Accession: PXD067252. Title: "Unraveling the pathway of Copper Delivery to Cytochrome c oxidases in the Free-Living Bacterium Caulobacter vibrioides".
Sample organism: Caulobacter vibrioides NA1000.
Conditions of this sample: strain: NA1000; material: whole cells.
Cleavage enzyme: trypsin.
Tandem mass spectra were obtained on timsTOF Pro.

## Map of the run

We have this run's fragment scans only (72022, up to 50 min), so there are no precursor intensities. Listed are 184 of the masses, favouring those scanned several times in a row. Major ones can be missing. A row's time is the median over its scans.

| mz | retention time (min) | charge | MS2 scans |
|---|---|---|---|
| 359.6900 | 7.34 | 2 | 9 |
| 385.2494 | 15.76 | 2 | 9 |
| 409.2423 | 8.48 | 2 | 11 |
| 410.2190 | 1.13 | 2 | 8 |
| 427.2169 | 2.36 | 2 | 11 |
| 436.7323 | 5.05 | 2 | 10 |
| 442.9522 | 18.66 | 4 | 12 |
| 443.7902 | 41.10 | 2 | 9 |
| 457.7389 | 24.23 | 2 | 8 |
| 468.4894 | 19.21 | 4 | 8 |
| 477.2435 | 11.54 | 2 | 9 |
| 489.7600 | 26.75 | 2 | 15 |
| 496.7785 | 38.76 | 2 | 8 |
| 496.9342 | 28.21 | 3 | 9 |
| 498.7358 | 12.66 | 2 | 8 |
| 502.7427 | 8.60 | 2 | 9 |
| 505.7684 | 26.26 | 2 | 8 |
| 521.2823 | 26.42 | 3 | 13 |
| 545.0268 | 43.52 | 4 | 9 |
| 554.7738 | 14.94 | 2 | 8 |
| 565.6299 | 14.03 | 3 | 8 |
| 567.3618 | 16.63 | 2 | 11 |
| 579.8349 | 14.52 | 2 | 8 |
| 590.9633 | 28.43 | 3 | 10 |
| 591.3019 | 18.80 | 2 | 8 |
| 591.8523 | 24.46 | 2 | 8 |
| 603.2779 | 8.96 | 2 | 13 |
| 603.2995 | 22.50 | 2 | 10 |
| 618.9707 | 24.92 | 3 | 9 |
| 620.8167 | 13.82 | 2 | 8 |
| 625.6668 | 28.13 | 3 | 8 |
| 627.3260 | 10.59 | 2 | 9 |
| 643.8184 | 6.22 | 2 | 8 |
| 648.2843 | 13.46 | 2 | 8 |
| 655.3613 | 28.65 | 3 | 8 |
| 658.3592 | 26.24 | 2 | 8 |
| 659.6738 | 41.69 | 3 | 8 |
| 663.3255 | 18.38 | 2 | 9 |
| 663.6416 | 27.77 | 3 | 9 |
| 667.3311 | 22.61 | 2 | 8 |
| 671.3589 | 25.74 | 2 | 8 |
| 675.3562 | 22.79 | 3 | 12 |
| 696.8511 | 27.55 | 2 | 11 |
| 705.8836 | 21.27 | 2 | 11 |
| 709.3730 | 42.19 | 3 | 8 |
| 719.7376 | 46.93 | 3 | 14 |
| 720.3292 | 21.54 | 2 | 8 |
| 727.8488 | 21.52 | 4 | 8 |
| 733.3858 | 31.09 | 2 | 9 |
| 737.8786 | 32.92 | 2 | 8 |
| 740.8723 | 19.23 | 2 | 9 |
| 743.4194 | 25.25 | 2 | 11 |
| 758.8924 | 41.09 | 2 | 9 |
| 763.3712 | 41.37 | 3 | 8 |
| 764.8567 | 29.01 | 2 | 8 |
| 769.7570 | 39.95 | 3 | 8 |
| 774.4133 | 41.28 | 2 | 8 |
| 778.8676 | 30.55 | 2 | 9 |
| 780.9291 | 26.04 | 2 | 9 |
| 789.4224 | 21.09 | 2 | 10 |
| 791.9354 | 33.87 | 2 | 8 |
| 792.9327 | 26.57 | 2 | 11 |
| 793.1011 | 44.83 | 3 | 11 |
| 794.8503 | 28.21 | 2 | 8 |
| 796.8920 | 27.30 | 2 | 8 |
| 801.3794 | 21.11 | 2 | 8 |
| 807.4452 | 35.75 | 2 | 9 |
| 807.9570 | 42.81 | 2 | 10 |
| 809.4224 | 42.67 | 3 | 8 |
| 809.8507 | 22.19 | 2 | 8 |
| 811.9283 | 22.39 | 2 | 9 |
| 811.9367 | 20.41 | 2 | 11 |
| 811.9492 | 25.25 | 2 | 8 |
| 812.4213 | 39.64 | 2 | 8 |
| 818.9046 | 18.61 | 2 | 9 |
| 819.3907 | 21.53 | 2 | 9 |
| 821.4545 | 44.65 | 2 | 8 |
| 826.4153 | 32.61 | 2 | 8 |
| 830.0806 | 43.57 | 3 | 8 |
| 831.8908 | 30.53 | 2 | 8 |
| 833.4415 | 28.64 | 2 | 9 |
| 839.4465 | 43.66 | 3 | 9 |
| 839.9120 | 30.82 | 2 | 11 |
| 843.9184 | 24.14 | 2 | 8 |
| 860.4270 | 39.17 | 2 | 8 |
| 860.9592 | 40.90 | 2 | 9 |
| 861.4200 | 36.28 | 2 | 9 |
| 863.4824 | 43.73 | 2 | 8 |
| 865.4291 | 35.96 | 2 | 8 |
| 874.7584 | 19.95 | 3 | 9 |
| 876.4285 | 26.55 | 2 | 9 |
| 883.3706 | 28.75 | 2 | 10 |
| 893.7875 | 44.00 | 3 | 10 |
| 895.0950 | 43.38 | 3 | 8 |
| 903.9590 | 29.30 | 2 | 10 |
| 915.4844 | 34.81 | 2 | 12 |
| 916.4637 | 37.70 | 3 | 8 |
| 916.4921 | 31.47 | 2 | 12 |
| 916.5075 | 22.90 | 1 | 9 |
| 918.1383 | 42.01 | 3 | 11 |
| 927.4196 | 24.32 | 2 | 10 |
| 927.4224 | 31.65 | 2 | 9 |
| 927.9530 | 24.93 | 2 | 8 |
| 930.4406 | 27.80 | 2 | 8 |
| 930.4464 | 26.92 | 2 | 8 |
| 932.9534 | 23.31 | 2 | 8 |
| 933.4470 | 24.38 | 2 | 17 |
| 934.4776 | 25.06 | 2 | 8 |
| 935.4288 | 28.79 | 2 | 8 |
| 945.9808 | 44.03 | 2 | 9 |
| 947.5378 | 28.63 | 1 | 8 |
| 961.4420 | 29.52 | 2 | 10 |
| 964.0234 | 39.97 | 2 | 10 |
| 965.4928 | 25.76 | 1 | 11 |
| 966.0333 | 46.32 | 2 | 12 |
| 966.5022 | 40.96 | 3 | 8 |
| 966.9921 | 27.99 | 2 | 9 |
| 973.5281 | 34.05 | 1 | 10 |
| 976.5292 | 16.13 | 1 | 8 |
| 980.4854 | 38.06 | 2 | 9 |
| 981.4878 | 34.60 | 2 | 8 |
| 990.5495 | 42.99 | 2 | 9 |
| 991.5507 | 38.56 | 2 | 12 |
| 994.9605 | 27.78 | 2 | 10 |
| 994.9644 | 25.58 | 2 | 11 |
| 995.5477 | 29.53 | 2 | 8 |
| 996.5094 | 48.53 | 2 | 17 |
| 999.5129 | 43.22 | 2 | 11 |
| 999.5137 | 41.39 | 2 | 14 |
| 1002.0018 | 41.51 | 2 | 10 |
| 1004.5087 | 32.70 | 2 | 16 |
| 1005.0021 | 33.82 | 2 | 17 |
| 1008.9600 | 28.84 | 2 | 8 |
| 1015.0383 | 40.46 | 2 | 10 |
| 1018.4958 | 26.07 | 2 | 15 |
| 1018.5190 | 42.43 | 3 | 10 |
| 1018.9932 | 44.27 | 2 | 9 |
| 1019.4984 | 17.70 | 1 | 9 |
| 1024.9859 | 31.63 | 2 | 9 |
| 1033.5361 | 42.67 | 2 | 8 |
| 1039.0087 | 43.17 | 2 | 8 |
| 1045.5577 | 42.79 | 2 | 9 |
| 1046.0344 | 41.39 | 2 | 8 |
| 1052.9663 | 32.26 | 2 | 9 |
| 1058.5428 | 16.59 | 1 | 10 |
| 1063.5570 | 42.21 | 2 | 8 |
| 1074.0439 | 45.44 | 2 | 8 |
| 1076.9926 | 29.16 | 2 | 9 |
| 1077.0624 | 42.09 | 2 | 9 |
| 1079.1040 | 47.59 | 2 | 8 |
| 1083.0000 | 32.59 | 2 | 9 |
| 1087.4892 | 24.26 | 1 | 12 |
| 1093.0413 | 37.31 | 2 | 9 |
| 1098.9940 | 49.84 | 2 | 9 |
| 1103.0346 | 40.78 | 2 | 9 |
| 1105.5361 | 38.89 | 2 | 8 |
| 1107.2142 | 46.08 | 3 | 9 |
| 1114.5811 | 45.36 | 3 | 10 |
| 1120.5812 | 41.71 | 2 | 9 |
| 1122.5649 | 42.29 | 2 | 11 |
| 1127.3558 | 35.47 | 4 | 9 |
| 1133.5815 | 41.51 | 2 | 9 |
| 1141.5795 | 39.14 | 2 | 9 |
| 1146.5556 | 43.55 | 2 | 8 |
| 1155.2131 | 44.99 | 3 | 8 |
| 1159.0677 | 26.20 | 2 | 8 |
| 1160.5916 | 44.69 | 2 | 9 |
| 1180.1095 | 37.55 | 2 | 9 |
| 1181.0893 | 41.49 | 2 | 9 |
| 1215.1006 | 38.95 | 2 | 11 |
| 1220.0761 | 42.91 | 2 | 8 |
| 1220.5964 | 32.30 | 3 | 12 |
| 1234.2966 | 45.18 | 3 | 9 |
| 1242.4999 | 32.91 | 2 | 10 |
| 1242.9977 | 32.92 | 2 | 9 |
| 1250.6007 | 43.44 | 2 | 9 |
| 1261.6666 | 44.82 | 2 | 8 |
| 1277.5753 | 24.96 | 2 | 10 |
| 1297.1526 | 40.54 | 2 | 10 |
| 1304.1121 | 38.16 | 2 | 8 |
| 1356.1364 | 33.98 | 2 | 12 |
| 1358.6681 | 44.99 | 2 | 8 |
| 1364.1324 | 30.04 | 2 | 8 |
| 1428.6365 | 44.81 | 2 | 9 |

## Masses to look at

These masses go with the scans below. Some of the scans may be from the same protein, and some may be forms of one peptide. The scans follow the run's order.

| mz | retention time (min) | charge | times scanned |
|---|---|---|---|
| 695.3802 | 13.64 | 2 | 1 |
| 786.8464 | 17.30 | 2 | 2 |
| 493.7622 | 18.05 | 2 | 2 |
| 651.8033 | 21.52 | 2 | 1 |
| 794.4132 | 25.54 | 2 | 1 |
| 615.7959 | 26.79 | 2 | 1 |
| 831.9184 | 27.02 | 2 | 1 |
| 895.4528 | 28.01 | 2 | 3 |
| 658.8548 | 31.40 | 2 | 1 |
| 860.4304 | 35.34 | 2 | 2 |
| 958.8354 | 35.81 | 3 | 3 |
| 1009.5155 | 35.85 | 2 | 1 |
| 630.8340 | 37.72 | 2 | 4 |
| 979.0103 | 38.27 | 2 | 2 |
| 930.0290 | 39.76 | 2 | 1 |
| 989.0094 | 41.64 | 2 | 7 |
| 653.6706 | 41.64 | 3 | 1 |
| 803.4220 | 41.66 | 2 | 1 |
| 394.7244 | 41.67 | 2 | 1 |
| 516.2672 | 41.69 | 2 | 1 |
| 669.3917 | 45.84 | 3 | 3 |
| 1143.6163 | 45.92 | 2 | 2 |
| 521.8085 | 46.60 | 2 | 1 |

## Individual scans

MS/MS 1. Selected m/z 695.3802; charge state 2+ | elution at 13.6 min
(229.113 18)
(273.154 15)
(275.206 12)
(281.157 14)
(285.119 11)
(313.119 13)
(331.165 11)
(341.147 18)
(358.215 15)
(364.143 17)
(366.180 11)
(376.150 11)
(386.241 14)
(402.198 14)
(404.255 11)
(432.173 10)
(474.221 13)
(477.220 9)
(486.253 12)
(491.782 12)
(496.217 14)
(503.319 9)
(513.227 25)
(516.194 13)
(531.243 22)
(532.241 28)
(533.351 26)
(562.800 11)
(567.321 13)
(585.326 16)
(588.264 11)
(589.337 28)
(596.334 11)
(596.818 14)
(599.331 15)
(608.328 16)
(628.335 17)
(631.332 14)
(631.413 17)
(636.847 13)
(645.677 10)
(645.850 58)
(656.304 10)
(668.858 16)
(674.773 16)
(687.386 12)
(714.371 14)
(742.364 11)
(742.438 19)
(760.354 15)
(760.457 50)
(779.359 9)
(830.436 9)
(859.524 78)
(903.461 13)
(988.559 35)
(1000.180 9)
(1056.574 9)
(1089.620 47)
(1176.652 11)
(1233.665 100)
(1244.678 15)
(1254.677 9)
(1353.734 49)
Fragment matches: 275.206 is y2, 386.241 is y3-H2O, 402.198 is b5, 404.255 is y3, 486.253 is internal EVKE, 513.227 is b6-H2O, 531.243 is b6, 608.328 is y11-H2O²⁺, 631.413 is y5, 636.847 is y12-H2O²⁺, 645.850 is y12²⁺, 742.438 is y6-H2O, 760.457 is y6, 859.524 is y7, 988.559 is y8, 1089.620 is y9, 1176.652 is y10, 1233.665 is y11
Top hit: VGGSTEVEVKEKK 0.99
Protein: Chaperonin GroEL (groEL, B8H163)

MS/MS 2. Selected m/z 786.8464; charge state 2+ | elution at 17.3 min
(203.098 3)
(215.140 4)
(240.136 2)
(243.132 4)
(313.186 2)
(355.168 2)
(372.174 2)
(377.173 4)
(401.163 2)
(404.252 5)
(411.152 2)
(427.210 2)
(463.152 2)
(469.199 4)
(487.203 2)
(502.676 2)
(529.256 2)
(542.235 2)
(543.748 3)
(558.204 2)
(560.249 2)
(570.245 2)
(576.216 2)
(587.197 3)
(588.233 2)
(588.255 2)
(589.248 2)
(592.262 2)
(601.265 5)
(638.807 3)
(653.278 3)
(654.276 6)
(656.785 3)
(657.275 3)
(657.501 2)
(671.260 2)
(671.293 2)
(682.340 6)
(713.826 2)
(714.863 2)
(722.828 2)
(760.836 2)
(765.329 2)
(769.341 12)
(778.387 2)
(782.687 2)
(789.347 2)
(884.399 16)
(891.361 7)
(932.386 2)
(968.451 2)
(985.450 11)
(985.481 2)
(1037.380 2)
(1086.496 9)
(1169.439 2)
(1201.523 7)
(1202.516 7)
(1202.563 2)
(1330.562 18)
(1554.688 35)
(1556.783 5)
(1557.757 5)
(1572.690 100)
Fragment matches: 215.140 is a2, 243.132 is b2, 372.174 is b3, 404.252 is y3, 469.199 is b4-H2O, 487.203 is b4, 543.748 is y9²⁺, 570.245 is b5-H2O, 588.255 is b5, 592.262 is y10-H2O²⁺, 601.265 is y10²⁺, 656.785 is y11-H2O²⁺, 657.275 is y11-NH3²⁺, 671.293 is b6-H2O, 682.340 is y5, 713.826 is y12-NH3²⁺, 884.399 is y7, 891.361 is b8, 985.450 is y8, 1037.380 is b9-NH3, 1086.496 is y9, 1169.439 is b10, 1201.523 is y10, 1202.516 is y10+i, 1330.562 is y11, 1572.690 is precursor
Top hit: Q[Deamidated]IEDTTSDYDKEK 0.95
Protein: Chaperonin GroEL (groEL, B8H163)

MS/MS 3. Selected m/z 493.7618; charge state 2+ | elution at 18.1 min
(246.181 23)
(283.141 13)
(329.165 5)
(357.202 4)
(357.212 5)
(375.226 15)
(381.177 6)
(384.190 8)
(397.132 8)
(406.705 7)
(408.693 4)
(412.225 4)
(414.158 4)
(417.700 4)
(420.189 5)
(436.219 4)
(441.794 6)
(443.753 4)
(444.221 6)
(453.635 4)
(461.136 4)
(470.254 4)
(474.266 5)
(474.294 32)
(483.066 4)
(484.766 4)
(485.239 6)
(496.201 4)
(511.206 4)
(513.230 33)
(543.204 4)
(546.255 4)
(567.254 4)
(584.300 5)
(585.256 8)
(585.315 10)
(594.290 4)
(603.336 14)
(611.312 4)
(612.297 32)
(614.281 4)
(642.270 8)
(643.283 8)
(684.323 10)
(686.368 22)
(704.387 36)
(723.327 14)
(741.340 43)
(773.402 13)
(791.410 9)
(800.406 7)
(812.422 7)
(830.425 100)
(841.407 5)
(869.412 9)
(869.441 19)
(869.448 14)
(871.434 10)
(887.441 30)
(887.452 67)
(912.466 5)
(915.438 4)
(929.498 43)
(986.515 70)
Compared with scan 1, the neutral mass is about 403.24 Da lighter. Moved by the same mass, divided by the ion's charge: that scan's y10 to 773.402 (y7 here), y11 to 830.425 (y8 here), y12²⁺ to 444.221 (y9²⁺ here).
Fragment matches: 246.181 is y2, 283.141 is b4, 357.212 is y3-H2O, 375.226 is y3, 384.190 is b5, 406.705 is y8-H2O²⁺, 444.221 is y9²⁺, 474.294 is y4, 485.239 is precursor-NH3²⁺, 513.230 is b6, 584.300 is a7, 585.315 is y5-H2O, 594.290 is b7-H2O, 603.336 is y5, 612.297 is b7, 686.368 is y6-H2O, 704.387 is y6, 723.327 is b8-H2O, 741.340 is b8, 773.402 is y7, 812.422 is y8-H2O, 830.425 is y8, 869.441 is y9-H2O, 887.452 is y9, 986.515 is precursor
Top hit: VGGS[Dehydrated]TEVEVK 0.55; VGGST[Dehydrated]EVEVK 0.30
The site of the modification is ambiguous.
Protein: Chaperonin GroEL (groEL, B8H163)

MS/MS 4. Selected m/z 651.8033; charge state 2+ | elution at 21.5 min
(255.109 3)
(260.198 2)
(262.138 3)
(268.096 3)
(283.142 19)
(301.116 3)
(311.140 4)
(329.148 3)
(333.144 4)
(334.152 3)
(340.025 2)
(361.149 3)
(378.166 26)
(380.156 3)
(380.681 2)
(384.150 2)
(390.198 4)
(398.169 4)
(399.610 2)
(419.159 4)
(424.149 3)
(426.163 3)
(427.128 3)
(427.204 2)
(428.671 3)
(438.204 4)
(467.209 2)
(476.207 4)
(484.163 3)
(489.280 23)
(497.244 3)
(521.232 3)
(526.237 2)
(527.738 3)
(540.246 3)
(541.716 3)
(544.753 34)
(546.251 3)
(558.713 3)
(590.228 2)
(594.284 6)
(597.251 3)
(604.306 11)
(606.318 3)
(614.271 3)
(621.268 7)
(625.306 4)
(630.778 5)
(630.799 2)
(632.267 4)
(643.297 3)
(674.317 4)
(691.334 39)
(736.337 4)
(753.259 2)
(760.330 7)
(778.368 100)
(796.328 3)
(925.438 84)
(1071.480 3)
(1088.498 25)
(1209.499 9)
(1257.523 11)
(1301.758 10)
Fragment matches: 262.138 is y2, 283.142 is internal YF-CO, 311.140 is internal YF, 378.166 is b3, 380.681 is y7-H2O²⁺, 398.169 is internal YFS, 489.280 is y4, 521.232 is b9²⁺, 544.753 is y9²⁺, 594.284 is y10²⁺, 604.306 is y5, 643.297 is precursor-NH3²⁺, 674.317 is y6-NH3, 691.334 is y6, 778.368 is y7, 925.438 is y8, 1071.480 is y9-NH3, 1088.498 is y9
Top hit: DVYFSSDARDK 0.99
Protein: Chaperonin GroEL (groEL, B8H163)

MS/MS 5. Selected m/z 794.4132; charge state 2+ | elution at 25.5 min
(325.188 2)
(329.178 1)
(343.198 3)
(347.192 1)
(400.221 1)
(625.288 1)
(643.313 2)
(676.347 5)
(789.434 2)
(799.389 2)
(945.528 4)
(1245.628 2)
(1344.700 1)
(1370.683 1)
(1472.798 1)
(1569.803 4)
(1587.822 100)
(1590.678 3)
Fragment matches: 325.188 is b3-H2O, 329.178 is y3-H2O, 343.198 is b3, 347.192 is y3, 400.221 is b4, 625.288 is b6-H2O, 643.313 is b6, 676.347 is y6, 789.434 is y7, 799.389 is b8, 945.528 is y9, 1245.628 is y12, 1344.700 is y13, 1370.683 is b13, 1472.798 is y14, 1587.822 is precursor
Top hit: DKVGNEGVITVEEAK 0.99
Protein: Chaperonin GroEL (groEL, B8H163)

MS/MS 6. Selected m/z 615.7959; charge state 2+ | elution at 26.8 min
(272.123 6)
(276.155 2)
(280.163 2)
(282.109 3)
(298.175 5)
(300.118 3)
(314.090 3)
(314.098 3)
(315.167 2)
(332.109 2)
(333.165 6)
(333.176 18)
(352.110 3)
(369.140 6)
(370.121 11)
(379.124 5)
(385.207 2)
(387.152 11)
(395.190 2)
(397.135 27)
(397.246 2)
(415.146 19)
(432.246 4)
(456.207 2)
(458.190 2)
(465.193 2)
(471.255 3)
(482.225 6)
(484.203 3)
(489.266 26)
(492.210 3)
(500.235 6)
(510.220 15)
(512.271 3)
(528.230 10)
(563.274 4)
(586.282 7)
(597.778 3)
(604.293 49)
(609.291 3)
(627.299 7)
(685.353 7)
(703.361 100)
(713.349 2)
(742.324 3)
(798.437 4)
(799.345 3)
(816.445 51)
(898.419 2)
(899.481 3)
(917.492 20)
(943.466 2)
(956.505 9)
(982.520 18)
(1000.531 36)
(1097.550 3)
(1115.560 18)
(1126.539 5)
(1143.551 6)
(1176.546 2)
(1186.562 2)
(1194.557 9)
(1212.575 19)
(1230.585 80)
Fragment matches: 272.123 is internal VDG, 276.155 is y2, 280.163 is internal T[Dehydrated]TI-H2O, 282.109 is internal DT[Dehydrated]T-H2O, 298.175 is internal T[Dehydrated]TI, 300.118 is internal DT[Dehydrated]T, 314.098 is b3, 315.167 is y3-H2O, 333.176 is y3, 385.207 is internal IVDG, 387.152 is a4, 397.135 is b4-H2O, 397.246 is internal T[Dehydrated]TIV, 415.146 is b4, 432.246 is y4, 471.255 is y5-H2O, 489.266 is y5, 500.235 is a5, 510.220 is b5-H2O, 528.230 is b5, 586.282 is y6-H2O, 604.293 is y6, 609.291 is b6-H2O, 627.299 is b6, 685.353 is y7-H2O, 703.361 is y7, 742.324 is b7, 798.437 is y8-H2O, 799.345 is b8, 816.445 is y8, 898.419 is b9, 899.481 is y9-H2O, 917.492 is y9, 982.520 is y10-H2O, 1000.531 is y10, 1097.550 is y11-H2O, 1115.560 is y11, 1230.585 is precursor
Top hit: DDT[Dehydrated]TIVDGVGEK 0.70; DDTT[Dehydrated]IVDGVGEK 0.20
The site of the modification is ambiguous.
Protein: Chaperonin GroEL (groEL, B8H163)

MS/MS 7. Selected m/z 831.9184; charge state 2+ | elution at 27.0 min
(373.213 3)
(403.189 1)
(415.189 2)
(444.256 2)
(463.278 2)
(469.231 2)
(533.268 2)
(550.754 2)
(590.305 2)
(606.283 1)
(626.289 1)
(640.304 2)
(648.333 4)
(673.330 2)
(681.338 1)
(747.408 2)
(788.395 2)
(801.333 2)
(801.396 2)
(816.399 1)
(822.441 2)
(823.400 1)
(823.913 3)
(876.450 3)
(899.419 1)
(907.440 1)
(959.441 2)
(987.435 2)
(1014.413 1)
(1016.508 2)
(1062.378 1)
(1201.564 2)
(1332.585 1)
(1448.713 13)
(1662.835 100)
Fragment matches: 373.213 is b4, 648.333 is y6, 681.338 is y13²⁺, 747.408 is y7, 823.400 is precursor-NH3²⁺, 876.450 is y8, 899.419 is b9-NH3, 1201.564 is b12, 1332.585 is b13, 1448.713 is y14, 1662.835 is precursor
Top hit: TISANGDKEVGEMIAK 0.99
Protein: Chaperonin GroEL (groEL, B8H163)

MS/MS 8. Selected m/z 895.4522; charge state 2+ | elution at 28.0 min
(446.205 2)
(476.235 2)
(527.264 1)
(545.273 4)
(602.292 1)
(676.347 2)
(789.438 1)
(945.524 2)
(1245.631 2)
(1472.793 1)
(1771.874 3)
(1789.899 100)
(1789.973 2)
Against scan 5, this peptide measures about 202.08 Da heavier. Shared peaks include that scan's y6, y7, y9, y12 and y14. Moved by the same mass: scan 5's b3 to 545.273 (b5 here), b4 to 602.292 (b6 here).
Fragment matches: 446.205 is b4, 476.235 is y4, 527.264 is b5-H2O, 545.273 is b5, 602.292 is b6, 676.347 is y6, 789.438 is y7, 945.524 is y9, 1245.631 is y12, 1472.793 is y14, 1789.899 is precursor
Top hit: AMDKVGNEGVITVEEAK 0.99
Protein: Chaperonin GroEL (groEL, B8H163)

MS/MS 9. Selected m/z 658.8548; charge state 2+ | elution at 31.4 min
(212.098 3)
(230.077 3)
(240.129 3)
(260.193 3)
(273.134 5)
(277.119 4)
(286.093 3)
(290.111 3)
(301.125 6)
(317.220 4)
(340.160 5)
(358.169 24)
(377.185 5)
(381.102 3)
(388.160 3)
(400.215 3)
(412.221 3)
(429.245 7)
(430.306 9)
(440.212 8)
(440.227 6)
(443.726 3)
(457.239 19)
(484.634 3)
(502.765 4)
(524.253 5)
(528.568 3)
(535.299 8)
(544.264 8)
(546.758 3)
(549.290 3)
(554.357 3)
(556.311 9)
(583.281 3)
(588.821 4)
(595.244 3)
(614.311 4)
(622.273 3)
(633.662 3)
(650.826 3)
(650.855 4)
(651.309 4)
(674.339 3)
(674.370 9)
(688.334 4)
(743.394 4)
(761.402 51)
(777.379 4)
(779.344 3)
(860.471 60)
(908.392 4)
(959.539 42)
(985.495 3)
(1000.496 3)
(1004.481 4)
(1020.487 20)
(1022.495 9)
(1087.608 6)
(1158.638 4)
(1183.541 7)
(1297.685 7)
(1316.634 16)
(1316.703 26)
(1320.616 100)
Fragment matches: 260.193 is y2, 317.220 is y3, 340.160 is b4-H2O, 358.169 is b4, 429.245 is a5, 430.306 is y4, 440.212 is b5-NH3, 457.239 is b5, 535.299 is y10-H2O²⁺, 556.311 is b6, 674.370 is y6, 743.394 is y7-H2O, 761.402 is y7, 860.471 is y8, 959.539 is y9, 1000.496 is b10, 1087.608 is y10, 1158.638 is y11, 1316.703 is precursor
Top hit: TGAQVVSEDIGIK 0.50; TGAQVVSEDLGIK 0.50
The sequence fits with Ile and with Leu.
Protein: Chaperonin GroEL (groEL, B8H163)

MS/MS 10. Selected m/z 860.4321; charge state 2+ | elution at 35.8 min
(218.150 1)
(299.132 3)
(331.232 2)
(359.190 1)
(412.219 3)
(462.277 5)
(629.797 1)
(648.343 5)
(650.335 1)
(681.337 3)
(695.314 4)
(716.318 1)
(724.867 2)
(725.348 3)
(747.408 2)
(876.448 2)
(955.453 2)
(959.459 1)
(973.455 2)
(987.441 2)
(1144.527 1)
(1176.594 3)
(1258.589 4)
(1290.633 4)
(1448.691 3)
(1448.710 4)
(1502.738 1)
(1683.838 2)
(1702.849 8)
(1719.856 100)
Compared with scan 7, the neutral mass is about 57.03 Da heavier. Shared peaks include that scan's y6, y7, y8, y13²⁺ and y14. Shifted by that mass: that scan's b12 to 1258.589 (b13 here).
Fragment matches: 218.150 is y2, 331.232 is y3, 359.190 is b4, 412.219 is b5-H2O, 462.277 is y4, 629.797 is b13²⁺, 648.343 is y6, 681.337 is y13²⁺, 695.314 is b14²⁺, 716.318 is b8, 724.867 is y14²⁺, 747.408 is y7, 876.448 is y8, 955.453 is b10-H2O, 973.455 is b10, 1176.594 is y11, 1258.589 is b13, 1290.633 is y12, 1448.710 is y14, 1502.738 is b15, 1719.856 is precursor
Top hit: GTISANGDKEVGEMIAK 0.99
Protein: Chaperonin GroEL (groEL, B8H163)

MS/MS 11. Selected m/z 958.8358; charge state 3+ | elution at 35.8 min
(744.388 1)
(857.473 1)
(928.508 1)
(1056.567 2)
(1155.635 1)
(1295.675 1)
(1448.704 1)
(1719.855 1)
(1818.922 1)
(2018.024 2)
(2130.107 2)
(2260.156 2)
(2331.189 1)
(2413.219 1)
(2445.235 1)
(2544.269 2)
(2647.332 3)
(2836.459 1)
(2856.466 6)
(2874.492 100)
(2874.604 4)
Relative to scan 10, the neutral mass is about 1154.64 Da heavier. The peaks in common include that scan's y14. Shifted by that mass: that scan's b13 to 2413.219 (b24 here), y11 to 2331.189 (y23 here), y12 to 2445.235 (y24 here).
Fragment matches: 744.388 is b7, 857.473 is b8, 928.508 is b9, 1056.567 is b10, 1155.635 is b11, 1448.704 is y14, 1719.855 is y17, 1818.922 is y18, 2018.024 is y20, 2260.156 is y22, 2331.189 is y23, 2413.219 is b24, 2445.235 is y24, 2544.269 is b25, 2647.332 is y26, 2874.492 is precursor
Top hit: KVTTNAEIAQVGTISANGDKEVGEMIAK 0.90
Protein: Chaperonin GroEL (groEL, B8H163)

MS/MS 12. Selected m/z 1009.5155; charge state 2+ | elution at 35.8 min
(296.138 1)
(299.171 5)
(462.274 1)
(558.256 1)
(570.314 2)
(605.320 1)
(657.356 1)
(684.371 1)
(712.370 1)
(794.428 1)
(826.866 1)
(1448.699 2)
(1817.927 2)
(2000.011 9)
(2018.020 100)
Compared with scan 10, this peptide measures about 298.17 Da heavier. Shared peaks include that scan's y4 and y14. Shifted by that mass: that scan's b4 to 657.356 (b7 here).
Fragment matches: 299.171 is b3, 462.274 is y4, 657.356 is b7, 1448.699 is y14, 2018.020 is precursor
Top hit: AQVGTISANGDKEVGEMIAK 0.60
Protein: Chaperonin GroEL (groEL, B8H163), if the peptide is right

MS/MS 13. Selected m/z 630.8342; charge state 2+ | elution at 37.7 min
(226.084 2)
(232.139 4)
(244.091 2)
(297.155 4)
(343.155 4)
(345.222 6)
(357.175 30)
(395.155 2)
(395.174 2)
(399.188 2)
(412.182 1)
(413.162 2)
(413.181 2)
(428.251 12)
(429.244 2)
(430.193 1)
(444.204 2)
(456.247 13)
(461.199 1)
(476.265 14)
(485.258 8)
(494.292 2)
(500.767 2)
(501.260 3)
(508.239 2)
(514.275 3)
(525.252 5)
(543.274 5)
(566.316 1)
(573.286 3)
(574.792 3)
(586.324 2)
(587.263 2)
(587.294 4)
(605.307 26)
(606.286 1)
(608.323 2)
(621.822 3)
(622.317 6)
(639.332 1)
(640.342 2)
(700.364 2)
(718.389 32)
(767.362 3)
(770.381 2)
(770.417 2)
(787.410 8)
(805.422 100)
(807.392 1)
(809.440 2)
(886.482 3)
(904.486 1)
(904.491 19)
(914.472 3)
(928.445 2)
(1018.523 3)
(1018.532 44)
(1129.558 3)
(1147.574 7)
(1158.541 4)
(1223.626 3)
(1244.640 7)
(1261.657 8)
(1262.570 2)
Fragment matches: 232.139 is y2, 244.091 is internal EN, 345.222 is y3, 357.175 is b3, 428.251 is a4, 430.193 is internal ENVS, 456.247 is b4, 476.265 is y4, 500.767 is y9-H2O²⁺, 501.260 is y9-NH3²⁺, 543.274 is b5, 587.294 is y5-H2O, 605.307 is y5, 621.822 is precursor-H2O²⁺, 622.317 is precursor-NH3²⁺, 639.332 is b6-NH3, 718.389 is y6, 787.410 is y7-H2O, 805.422 is y7, 886.482 is y8-H2O, 904.491 is y8, 1018.532 is y9, 1129.558 is y10-H2O, 1147.574 is y10
Top hit: LENVSLEMLGR 0.99
Protein: Chaperonin GroEL (groEL, B8H163)

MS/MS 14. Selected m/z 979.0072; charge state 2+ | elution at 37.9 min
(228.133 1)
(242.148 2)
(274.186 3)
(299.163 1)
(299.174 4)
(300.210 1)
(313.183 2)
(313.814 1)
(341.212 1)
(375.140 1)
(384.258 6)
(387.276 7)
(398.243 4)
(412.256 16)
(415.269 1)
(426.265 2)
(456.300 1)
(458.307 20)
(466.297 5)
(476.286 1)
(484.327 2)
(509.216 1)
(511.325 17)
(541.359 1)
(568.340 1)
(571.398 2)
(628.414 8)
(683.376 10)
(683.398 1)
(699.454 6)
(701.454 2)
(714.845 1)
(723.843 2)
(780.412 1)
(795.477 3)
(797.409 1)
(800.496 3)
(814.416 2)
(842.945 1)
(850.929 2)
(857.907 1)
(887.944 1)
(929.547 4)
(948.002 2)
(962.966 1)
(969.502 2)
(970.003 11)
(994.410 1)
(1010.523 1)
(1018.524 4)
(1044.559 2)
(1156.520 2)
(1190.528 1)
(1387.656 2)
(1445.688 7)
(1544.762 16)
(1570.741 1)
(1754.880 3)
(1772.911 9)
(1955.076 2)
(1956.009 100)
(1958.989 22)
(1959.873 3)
Fragment matches: 228.133 is internal AGV, 242.148 is internal LAG, 274.186 is y2, 313.183 is b4, 384.258 is a5, 387.276 is y3, 412.256 is b5, 458.307 is y4, 571.398 is y5, 628.414 is y6, 699.454 is y7, 800.496 is y8, 970.003 is precursor-H2O²⁺, 1387.656 is y13, 1570.741 is b17, 1754.880 is y18-H2O, 1772.911 is y18
Top hit: ALAGVTGDNDDQTAGIAIVR 0.99
Protein: a variant or close relative of Chaperonin GroEL (groEL, B8H163)

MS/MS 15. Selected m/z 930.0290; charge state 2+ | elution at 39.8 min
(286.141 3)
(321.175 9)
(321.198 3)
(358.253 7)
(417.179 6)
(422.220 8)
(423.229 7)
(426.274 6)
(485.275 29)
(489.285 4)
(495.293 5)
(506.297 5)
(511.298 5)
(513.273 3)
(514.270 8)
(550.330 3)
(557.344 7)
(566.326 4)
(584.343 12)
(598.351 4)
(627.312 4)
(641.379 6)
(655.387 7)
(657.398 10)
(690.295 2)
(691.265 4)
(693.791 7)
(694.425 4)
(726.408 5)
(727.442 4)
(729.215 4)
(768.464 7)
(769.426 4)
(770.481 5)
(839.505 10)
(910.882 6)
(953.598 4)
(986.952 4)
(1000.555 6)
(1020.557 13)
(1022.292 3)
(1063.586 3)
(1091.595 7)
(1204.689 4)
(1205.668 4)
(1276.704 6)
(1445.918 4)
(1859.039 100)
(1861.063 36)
Fragment matches: 286.141 is b3, 321.175 is y3, 422.220 is y4, 485.275 is b5, 550.330 is y5, 566.326 is b6-H2O, 584.343 is b6, 655.387 is b7, 768.464 is b8, 839.505 is b9, 1020.557 is y9, 1091.595 is y10, 1204.689 is y11
Top hit: GIDKAVAIAIEDIKTSSK 0.99
Protein: Chaperonin GroEL (groEL, B8H163)

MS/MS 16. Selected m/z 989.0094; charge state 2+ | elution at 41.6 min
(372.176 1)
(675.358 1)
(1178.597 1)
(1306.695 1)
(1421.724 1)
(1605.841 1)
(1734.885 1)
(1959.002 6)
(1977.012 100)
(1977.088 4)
Fragment matches: 372.176 is b3, 675.358 is y6, 1178.597 is y10, 1306.695 is y11, 1421.724 is y12, 1605.841 is y14, 1734.885 is y15, 1977.012 is precursor
Top hit: EIELADKFENLGAQMIR 0.90
Protein: Chaperonin GroEL (groEL, B8H163)

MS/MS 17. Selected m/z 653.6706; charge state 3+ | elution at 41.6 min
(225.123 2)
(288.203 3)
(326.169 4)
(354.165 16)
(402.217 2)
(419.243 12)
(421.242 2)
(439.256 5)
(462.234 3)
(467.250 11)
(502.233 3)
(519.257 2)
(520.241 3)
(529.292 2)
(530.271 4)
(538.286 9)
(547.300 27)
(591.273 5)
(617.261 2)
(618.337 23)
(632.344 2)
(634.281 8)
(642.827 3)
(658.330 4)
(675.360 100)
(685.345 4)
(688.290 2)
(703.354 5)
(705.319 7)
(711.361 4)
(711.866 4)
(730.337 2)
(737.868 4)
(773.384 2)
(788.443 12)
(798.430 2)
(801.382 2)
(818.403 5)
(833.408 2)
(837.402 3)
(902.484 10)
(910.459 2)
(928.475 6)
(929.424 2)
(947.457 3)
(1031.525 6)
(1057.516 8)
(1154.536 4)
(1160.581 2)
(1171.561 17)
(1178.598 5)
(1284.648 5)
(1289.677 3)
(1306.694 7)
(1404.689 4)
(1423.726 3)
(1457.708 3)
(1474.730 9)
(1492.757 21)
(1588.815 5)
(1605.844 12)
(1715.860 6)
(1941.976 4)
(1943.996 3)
Relative to scan 16, the neutral mass is about 18.01 Da lighter. Recurring here: scan 16's y6, y10, y11 and y14. Shifted by that mass: that scan's b3 to 354.165.
Fragment matches: 225.123 is b2, 288.203 is y2, 326.169 is a3, 354.165 is b3, 402.217 is y3-NH3, 419.243 is y3, 439.256 is a4, 462.234 is internal ADKF, 467.250 is b4, 519.257 is internal KFEN, 520.241 is internal DKFE, 529.292 is y4-H2O, 530.271 is y4-NH3, 538.286 is b5, 547.300 is y4, 618.337 is y5, 642.827 is b11²⁺, 658.330 is y6-NH3, 675.360 is y6, 711.361 is y12²⁺, 711.866 is y12²⁺+i, 788.443 is y7, 902.484 is y8, 910.459 is b8-H2O, 928.475 is b8, 1031.525 is y9, 1057.516 is b9, 1154.536 is b10-NH3, 1160.581 is y10-H2O, 1171.561 is b10, 1178.598 is y10, 1284.648 is b11, 1289.677 is y11-NH3, 1306.694 is y11, 1404.689 is y12-NH3, 1492.757 is y13, 1588.815 is y14-NH3, 1605.844 is y14
Top hit: [Glu->pyro-Glu]-EIELADKFENLGAQMIR 0.70
Protein: Chaperonin GroEL (groEL, B8H163), if the peptide is right

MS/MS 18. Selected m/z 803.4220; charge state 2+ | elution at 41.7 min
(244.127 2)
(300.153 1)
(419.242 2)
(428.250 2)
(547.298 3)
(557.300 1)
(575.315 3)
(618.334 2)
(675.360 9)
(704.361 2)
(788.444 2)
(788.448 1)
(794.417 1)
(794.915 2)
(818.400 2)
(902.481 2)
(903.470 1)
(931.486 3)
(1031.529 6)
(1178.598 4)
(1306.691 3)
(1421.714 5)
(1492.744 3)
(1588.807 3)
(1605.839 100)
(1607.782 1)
Compared with scan 16, the neutral mass is about 371.17 Da lighter. Shared peaks include scan 16's y6, y10, y11 and y12.
Fragment matches: 300.153 is b3, 419.242 is y3, 428.250 is b4, 547.298 is y4, 557.300 is b5-H2O, 575.315 is b5, 618.334 is y5, 675.360 is y6, 704.361 is b6, 788.444 is y7, 794.417 is precursor-H2O²⁺, 794.915 is precursor-NH3²⁺, 818.400 is b7, 902.481 is y8, 931.486 is b8, 1031.529 is y9, 1178.598 is y10, 1306.691 is y11, 1421.714 is y12, 1492.744 is y13, 1605.839 is precursor
Top hit: LADKFENLGAQMIR 0.99
Protein: Chaperonin GroEL (groEL, B8H163)

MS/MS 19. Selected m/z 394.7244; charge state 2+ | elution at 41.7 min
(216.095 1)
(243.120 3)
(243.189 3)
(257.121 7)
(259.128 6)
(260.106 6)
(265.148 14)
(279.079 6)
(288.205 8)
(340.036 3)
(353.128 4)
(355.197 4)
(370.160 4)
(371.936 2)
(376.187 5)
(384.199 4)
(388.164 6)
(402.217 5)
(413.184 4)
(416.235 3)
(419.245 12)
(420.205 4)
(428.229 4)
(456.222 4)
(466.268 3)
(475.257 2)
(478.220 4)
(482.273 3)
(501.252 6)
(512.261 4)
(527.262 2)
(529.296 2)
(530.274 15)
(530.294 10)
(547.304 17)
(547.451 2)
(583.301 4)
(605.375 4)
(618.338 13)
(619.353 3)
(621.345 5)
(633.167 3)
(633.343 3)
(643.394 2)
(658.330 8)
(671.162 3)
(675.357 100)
Relative to scan 18, this peptide measures about 817.40 Da lighter. The peaks in common include that scan's y3, y4, y5 and y6.
Fragment matches: 260.106 is internal QM, 288.205 is y2, 388.164 is internal GAQM, 402.217 is y3-NH3, 419.245 is y3, 501.252 is b5, 529.296 is y4-H2O, 530.274 is y4-NH3, 547.304 is y4, 618.338 is y5, 658.330 is y6-NH3, 675.357 is y6
Top hit: LGAQMIR 0.99
Protein: Chaperonin GroEL (groEL, B8H163)

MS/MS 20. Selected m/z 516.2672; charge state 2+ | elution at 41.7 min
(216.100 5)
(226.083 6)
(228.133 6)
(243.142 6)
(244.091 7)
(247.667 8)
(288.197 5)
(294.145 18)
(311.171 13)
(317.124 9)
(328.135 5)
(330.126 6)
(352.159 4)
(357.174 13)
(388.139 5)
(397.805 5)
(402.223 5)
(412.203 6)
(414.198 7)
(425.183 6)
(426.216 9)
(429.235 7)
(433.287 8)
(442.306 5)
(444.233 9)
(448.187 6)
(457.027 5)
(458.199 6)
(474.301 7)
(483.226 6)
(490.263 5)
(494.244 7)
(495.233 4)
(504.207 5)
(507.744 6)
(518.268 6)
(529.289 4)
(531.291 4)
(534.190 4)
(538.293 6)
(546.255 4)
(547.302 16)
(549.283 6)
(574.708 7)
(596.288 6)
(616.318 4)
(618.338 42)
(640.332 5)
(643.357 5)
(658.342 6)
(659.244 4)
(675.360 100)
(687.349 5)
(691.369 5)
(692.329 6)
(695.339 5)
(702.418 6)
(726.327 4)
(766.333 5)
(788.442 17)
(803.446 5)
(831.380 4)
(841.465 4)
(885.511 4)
Relative to scan 19, the neutral mass is about 243.09 Da heavier. Recurring here: that scan's y4, y5 and y6.
Fragment matches: 216.100 is a2, 226.083 is b2-H2O, 228.133 is internal NL, 244.091 is b2, 357.174 is b3, 414.198 is b4, 529.289 is y4-H2O, 547.302 is y4, 618.338 is y5, 658.342 is y6-NH3, 675.360 is y6, 726.327 is b7-H2O, 788.442 is y7
Top hit: ENLGAQMIR 0.98
Protein: Chaperonin GroEL (groEL, B8H163)

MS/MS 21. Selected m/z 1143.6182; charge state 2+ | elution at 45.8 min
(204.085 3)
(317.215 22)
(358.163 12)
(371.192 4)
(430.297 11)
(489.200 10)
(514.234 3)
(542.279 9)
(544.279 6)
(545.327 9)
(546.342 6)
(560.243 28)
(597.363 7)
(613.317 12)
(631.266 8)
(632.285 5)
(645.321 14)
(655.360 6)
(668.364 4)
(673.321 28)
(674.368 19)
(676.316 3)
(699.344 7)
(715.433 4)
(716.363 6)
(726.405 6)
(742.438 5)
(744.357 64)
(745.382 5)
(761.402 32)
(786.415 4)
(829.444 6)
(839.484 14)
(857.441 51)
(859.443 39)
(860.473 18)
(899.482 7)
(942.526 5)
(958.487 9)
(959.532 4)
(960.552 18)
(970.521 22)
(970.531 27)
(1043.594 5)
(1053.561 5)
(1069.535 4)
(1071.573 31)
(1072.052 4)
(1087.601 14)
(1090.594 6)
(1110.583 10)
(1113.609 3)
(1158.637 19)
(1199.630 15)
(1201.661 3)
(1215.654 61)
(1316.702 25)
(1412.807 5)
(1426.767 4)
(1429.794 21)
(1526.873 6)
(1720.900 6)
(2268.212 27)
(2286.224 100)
Fragment matches: 317.215 is y3, 358.163 is internal LED, 430.297 is y4, 489.200 is internal MLED, 545.327 is y5, 560.243 is b5, 645.321 is a6, 673.321 is b6, 674.368 is y6, 716.363 is a7, 744.357 is b7, 761.402 is y7, 829.444 is a8, 857.441 is b8, 860.473 is y8, 942.526 is y9-NH3, 959.532 is y9, 970.531 is b9, 1053.561 is b10-H2O, 1071.573 is b10, 1087.601 is y10, 1110.583 is b11-H2O, 1158.637 is y11, 1199.630 is b12, 1215.654 is y12, 1316.702 is y13, 1426.767 is b14, 1429.794 is y14, 2286.224 is precursor
Top hit: AMLEDIAILTGAQVVSEDIGIK 0.50; AMLEDIAILTGAQVVSEDLGIK 0.50
The sequence fits with Ile and with Leu.
Protein: Chaperonin GroEL (groEL, B8H163)

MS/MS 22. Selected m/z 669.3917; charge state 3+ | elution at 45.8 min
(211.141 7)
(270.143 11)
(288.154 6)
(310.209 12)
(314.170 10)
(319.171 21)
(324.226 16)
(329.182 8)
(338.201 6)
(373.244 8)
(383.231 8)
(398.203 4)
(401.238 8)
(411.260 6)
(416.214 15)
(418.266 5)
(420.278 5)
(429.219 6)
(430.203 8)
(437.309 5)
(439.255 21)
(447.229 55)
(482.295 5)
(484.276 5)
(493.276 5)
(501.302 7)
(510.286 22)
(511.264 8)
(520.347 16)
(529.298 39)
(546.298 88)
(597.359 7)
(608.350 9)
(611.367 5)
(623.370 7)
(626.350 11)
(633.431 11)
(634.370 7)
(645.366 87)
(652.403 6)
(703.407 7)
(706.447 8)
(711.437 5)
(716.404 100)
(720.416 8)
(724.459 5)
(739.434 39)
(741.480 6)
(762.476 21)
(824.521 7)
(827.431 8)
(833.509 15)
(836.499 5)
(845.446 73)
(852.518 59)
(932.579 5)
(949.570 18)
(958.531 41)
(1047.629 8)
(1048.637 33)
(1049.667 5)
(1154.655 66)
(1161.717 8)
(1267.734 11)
Fragment matches: 270.143 is b3-H2O, 288.154 is b3, 310.209 is internal LPV, 314.170 is internal LEA, 319.171 is y3, 324.226 is internal PLL, 329.182 is internal SLQ, 373.244 is a4, 383.231 is b4-H2O, 401.238 is b4, 416.214 is internal SSLQ, 429.219 is y4-H2O, 430.203 is y4-NH3, 439.255 is internal PVLE, 447.229 is y4, 501.302 is a5, 520.347 is internal PLLPV, 529.298 is b5, 546.298 is y5, 626.350 is b6, 633.431 is internal PLLPVL, 634.370 is y12²⁺, 645.366 is y6, 711.437 is a7, 716.404 is y7, 739.434 is b7, 824.521 is a8, 827.431 is y8-H2O, 845.446 is y8, 852.518 is b8, 949.570 is b9, 958.531 is y9, 1048.637 is b10, 1154.655 is y11, 1161.717 is b11, 1267.734 is y12
Top hit: LSSLQPLLPVLEAVVQSGR 0.99
Protein: Chaperonin GroEL (groEL, B8H163)

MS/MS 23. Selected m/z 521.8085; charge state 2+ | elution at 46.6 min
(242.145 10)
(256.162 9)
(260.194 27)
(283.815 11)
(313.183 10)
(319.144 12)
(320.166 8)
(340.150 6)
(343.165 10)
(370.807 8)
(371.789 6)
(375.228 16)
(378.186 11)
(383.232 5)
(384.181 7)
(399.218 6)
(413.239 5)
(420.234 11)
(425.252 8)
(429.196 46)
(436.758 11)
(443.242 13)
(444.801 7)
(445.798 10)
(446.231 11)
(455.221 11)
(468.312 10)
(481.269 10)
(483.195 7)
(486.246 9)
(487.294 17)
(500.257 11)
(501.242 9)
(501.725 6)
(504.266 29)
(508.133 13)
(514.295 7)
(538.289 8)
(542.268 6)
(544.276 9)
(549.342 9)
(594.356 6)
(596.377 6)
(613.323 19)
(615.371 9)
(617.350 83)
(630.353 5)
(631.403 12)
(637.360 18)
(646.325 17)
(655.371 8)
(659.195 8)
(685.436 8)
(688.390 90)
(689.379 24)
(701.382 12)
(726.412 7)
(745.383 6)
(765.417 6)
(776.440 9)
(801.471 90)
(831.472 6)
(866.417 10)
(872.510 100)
Fragment matches: 260.194 is y2, 375.228 is y3, 429.196 is internal AIED, 436.758 is y8²⁺, 504.266 is y4, 617.350 is y5, 688.390 is y6, 765.417 is b8-H2O, 801.471 is y7, 872.510 is y8
Top hit: AVAIAIEDIK 0.99
Protein: Chaperonin GroEL (groEL, B8H163)

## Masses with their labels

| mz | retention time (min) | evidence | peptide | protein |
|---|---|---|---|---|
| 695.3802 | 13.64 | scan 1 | VGGSTEVEVKEKK | groEL |
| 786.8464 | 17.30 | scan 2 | Q[Deamidated]IEDTTSDYDKEK | groEL |
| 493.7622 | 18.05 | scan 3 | VGGS[Dehydrated]TEVEVK (site uncertain) | groEL |
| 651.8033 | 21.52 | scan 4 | DVYFSSDARDK | groEL |
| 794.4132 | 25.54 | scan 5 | DKVGNEGVITVEEAK | groEL |
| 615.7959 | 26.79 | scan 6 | DDT[Dehydrated]TIVDGVGEK (site uncertain) | groEL |
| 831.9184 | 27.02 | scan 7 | TISANGDKEVGEMIAK | groEL |
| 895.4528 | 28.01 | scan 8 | AMDKVGNEGVITVEEAK | groEL |
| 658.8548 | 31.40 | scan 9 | TGAQVVSEDIGIK (I or L uncertain) | groEL |
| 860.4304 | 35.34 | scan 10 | GTISANGDKEVGEMIAK | groEL |
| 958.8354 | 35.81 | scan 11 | KVTTNAEIAQVGTISANGDKEVGEMIAK | groEL |
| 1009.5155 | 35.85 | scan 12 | AQVGTISANGDKEVGEMIAK (uncertain) | groEL, if the peptide is right |
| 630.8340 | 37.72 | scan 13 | LENVSLEMLGR | groEL |
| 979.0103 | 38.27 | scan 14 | ALAGVTGDNDDQTAGIAIVR | a variant or close relative of groEL |
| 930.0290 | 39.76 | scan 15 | GIDKAVAIAIEDIKTSSK | groEL |
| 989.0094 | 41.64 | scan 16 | EIELADKFENLGAQMIR | groEL |
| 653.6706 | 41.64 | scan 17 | [Glu->pyro-Glu]-EIELADKFENLGAQMIR (uncertain) | groEL, if the peptide is right |
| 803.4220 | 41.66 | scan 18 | LADKFENLGAQMIR | groEL |
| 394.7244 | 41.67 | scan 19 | LGAQMIR | groEL |
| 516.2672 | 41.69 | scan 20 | ENLGAQMIR | groEL |
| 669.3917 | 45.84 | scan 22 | LSSLQPLLPVLEAVVQSGR | groEL |
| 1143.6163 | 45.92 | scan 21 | AMLEDIAILTGAQVVSEDIGIK (I or L uncertain) | groEL |
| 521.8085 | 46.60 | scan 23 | AVAIAIEDIK | groEL |

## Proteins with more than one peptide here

- Scans 1, 2, 3, 4, 5, 6, 7, 8, 9, 10, 11, 13, 14, 15, 16, 18, 19, 20, 21, 22 and 23: 21 peptides of Chaperonin GroEL (groEL, B8H163) or of its close relatives. Scans 12 and 17 may belong here too.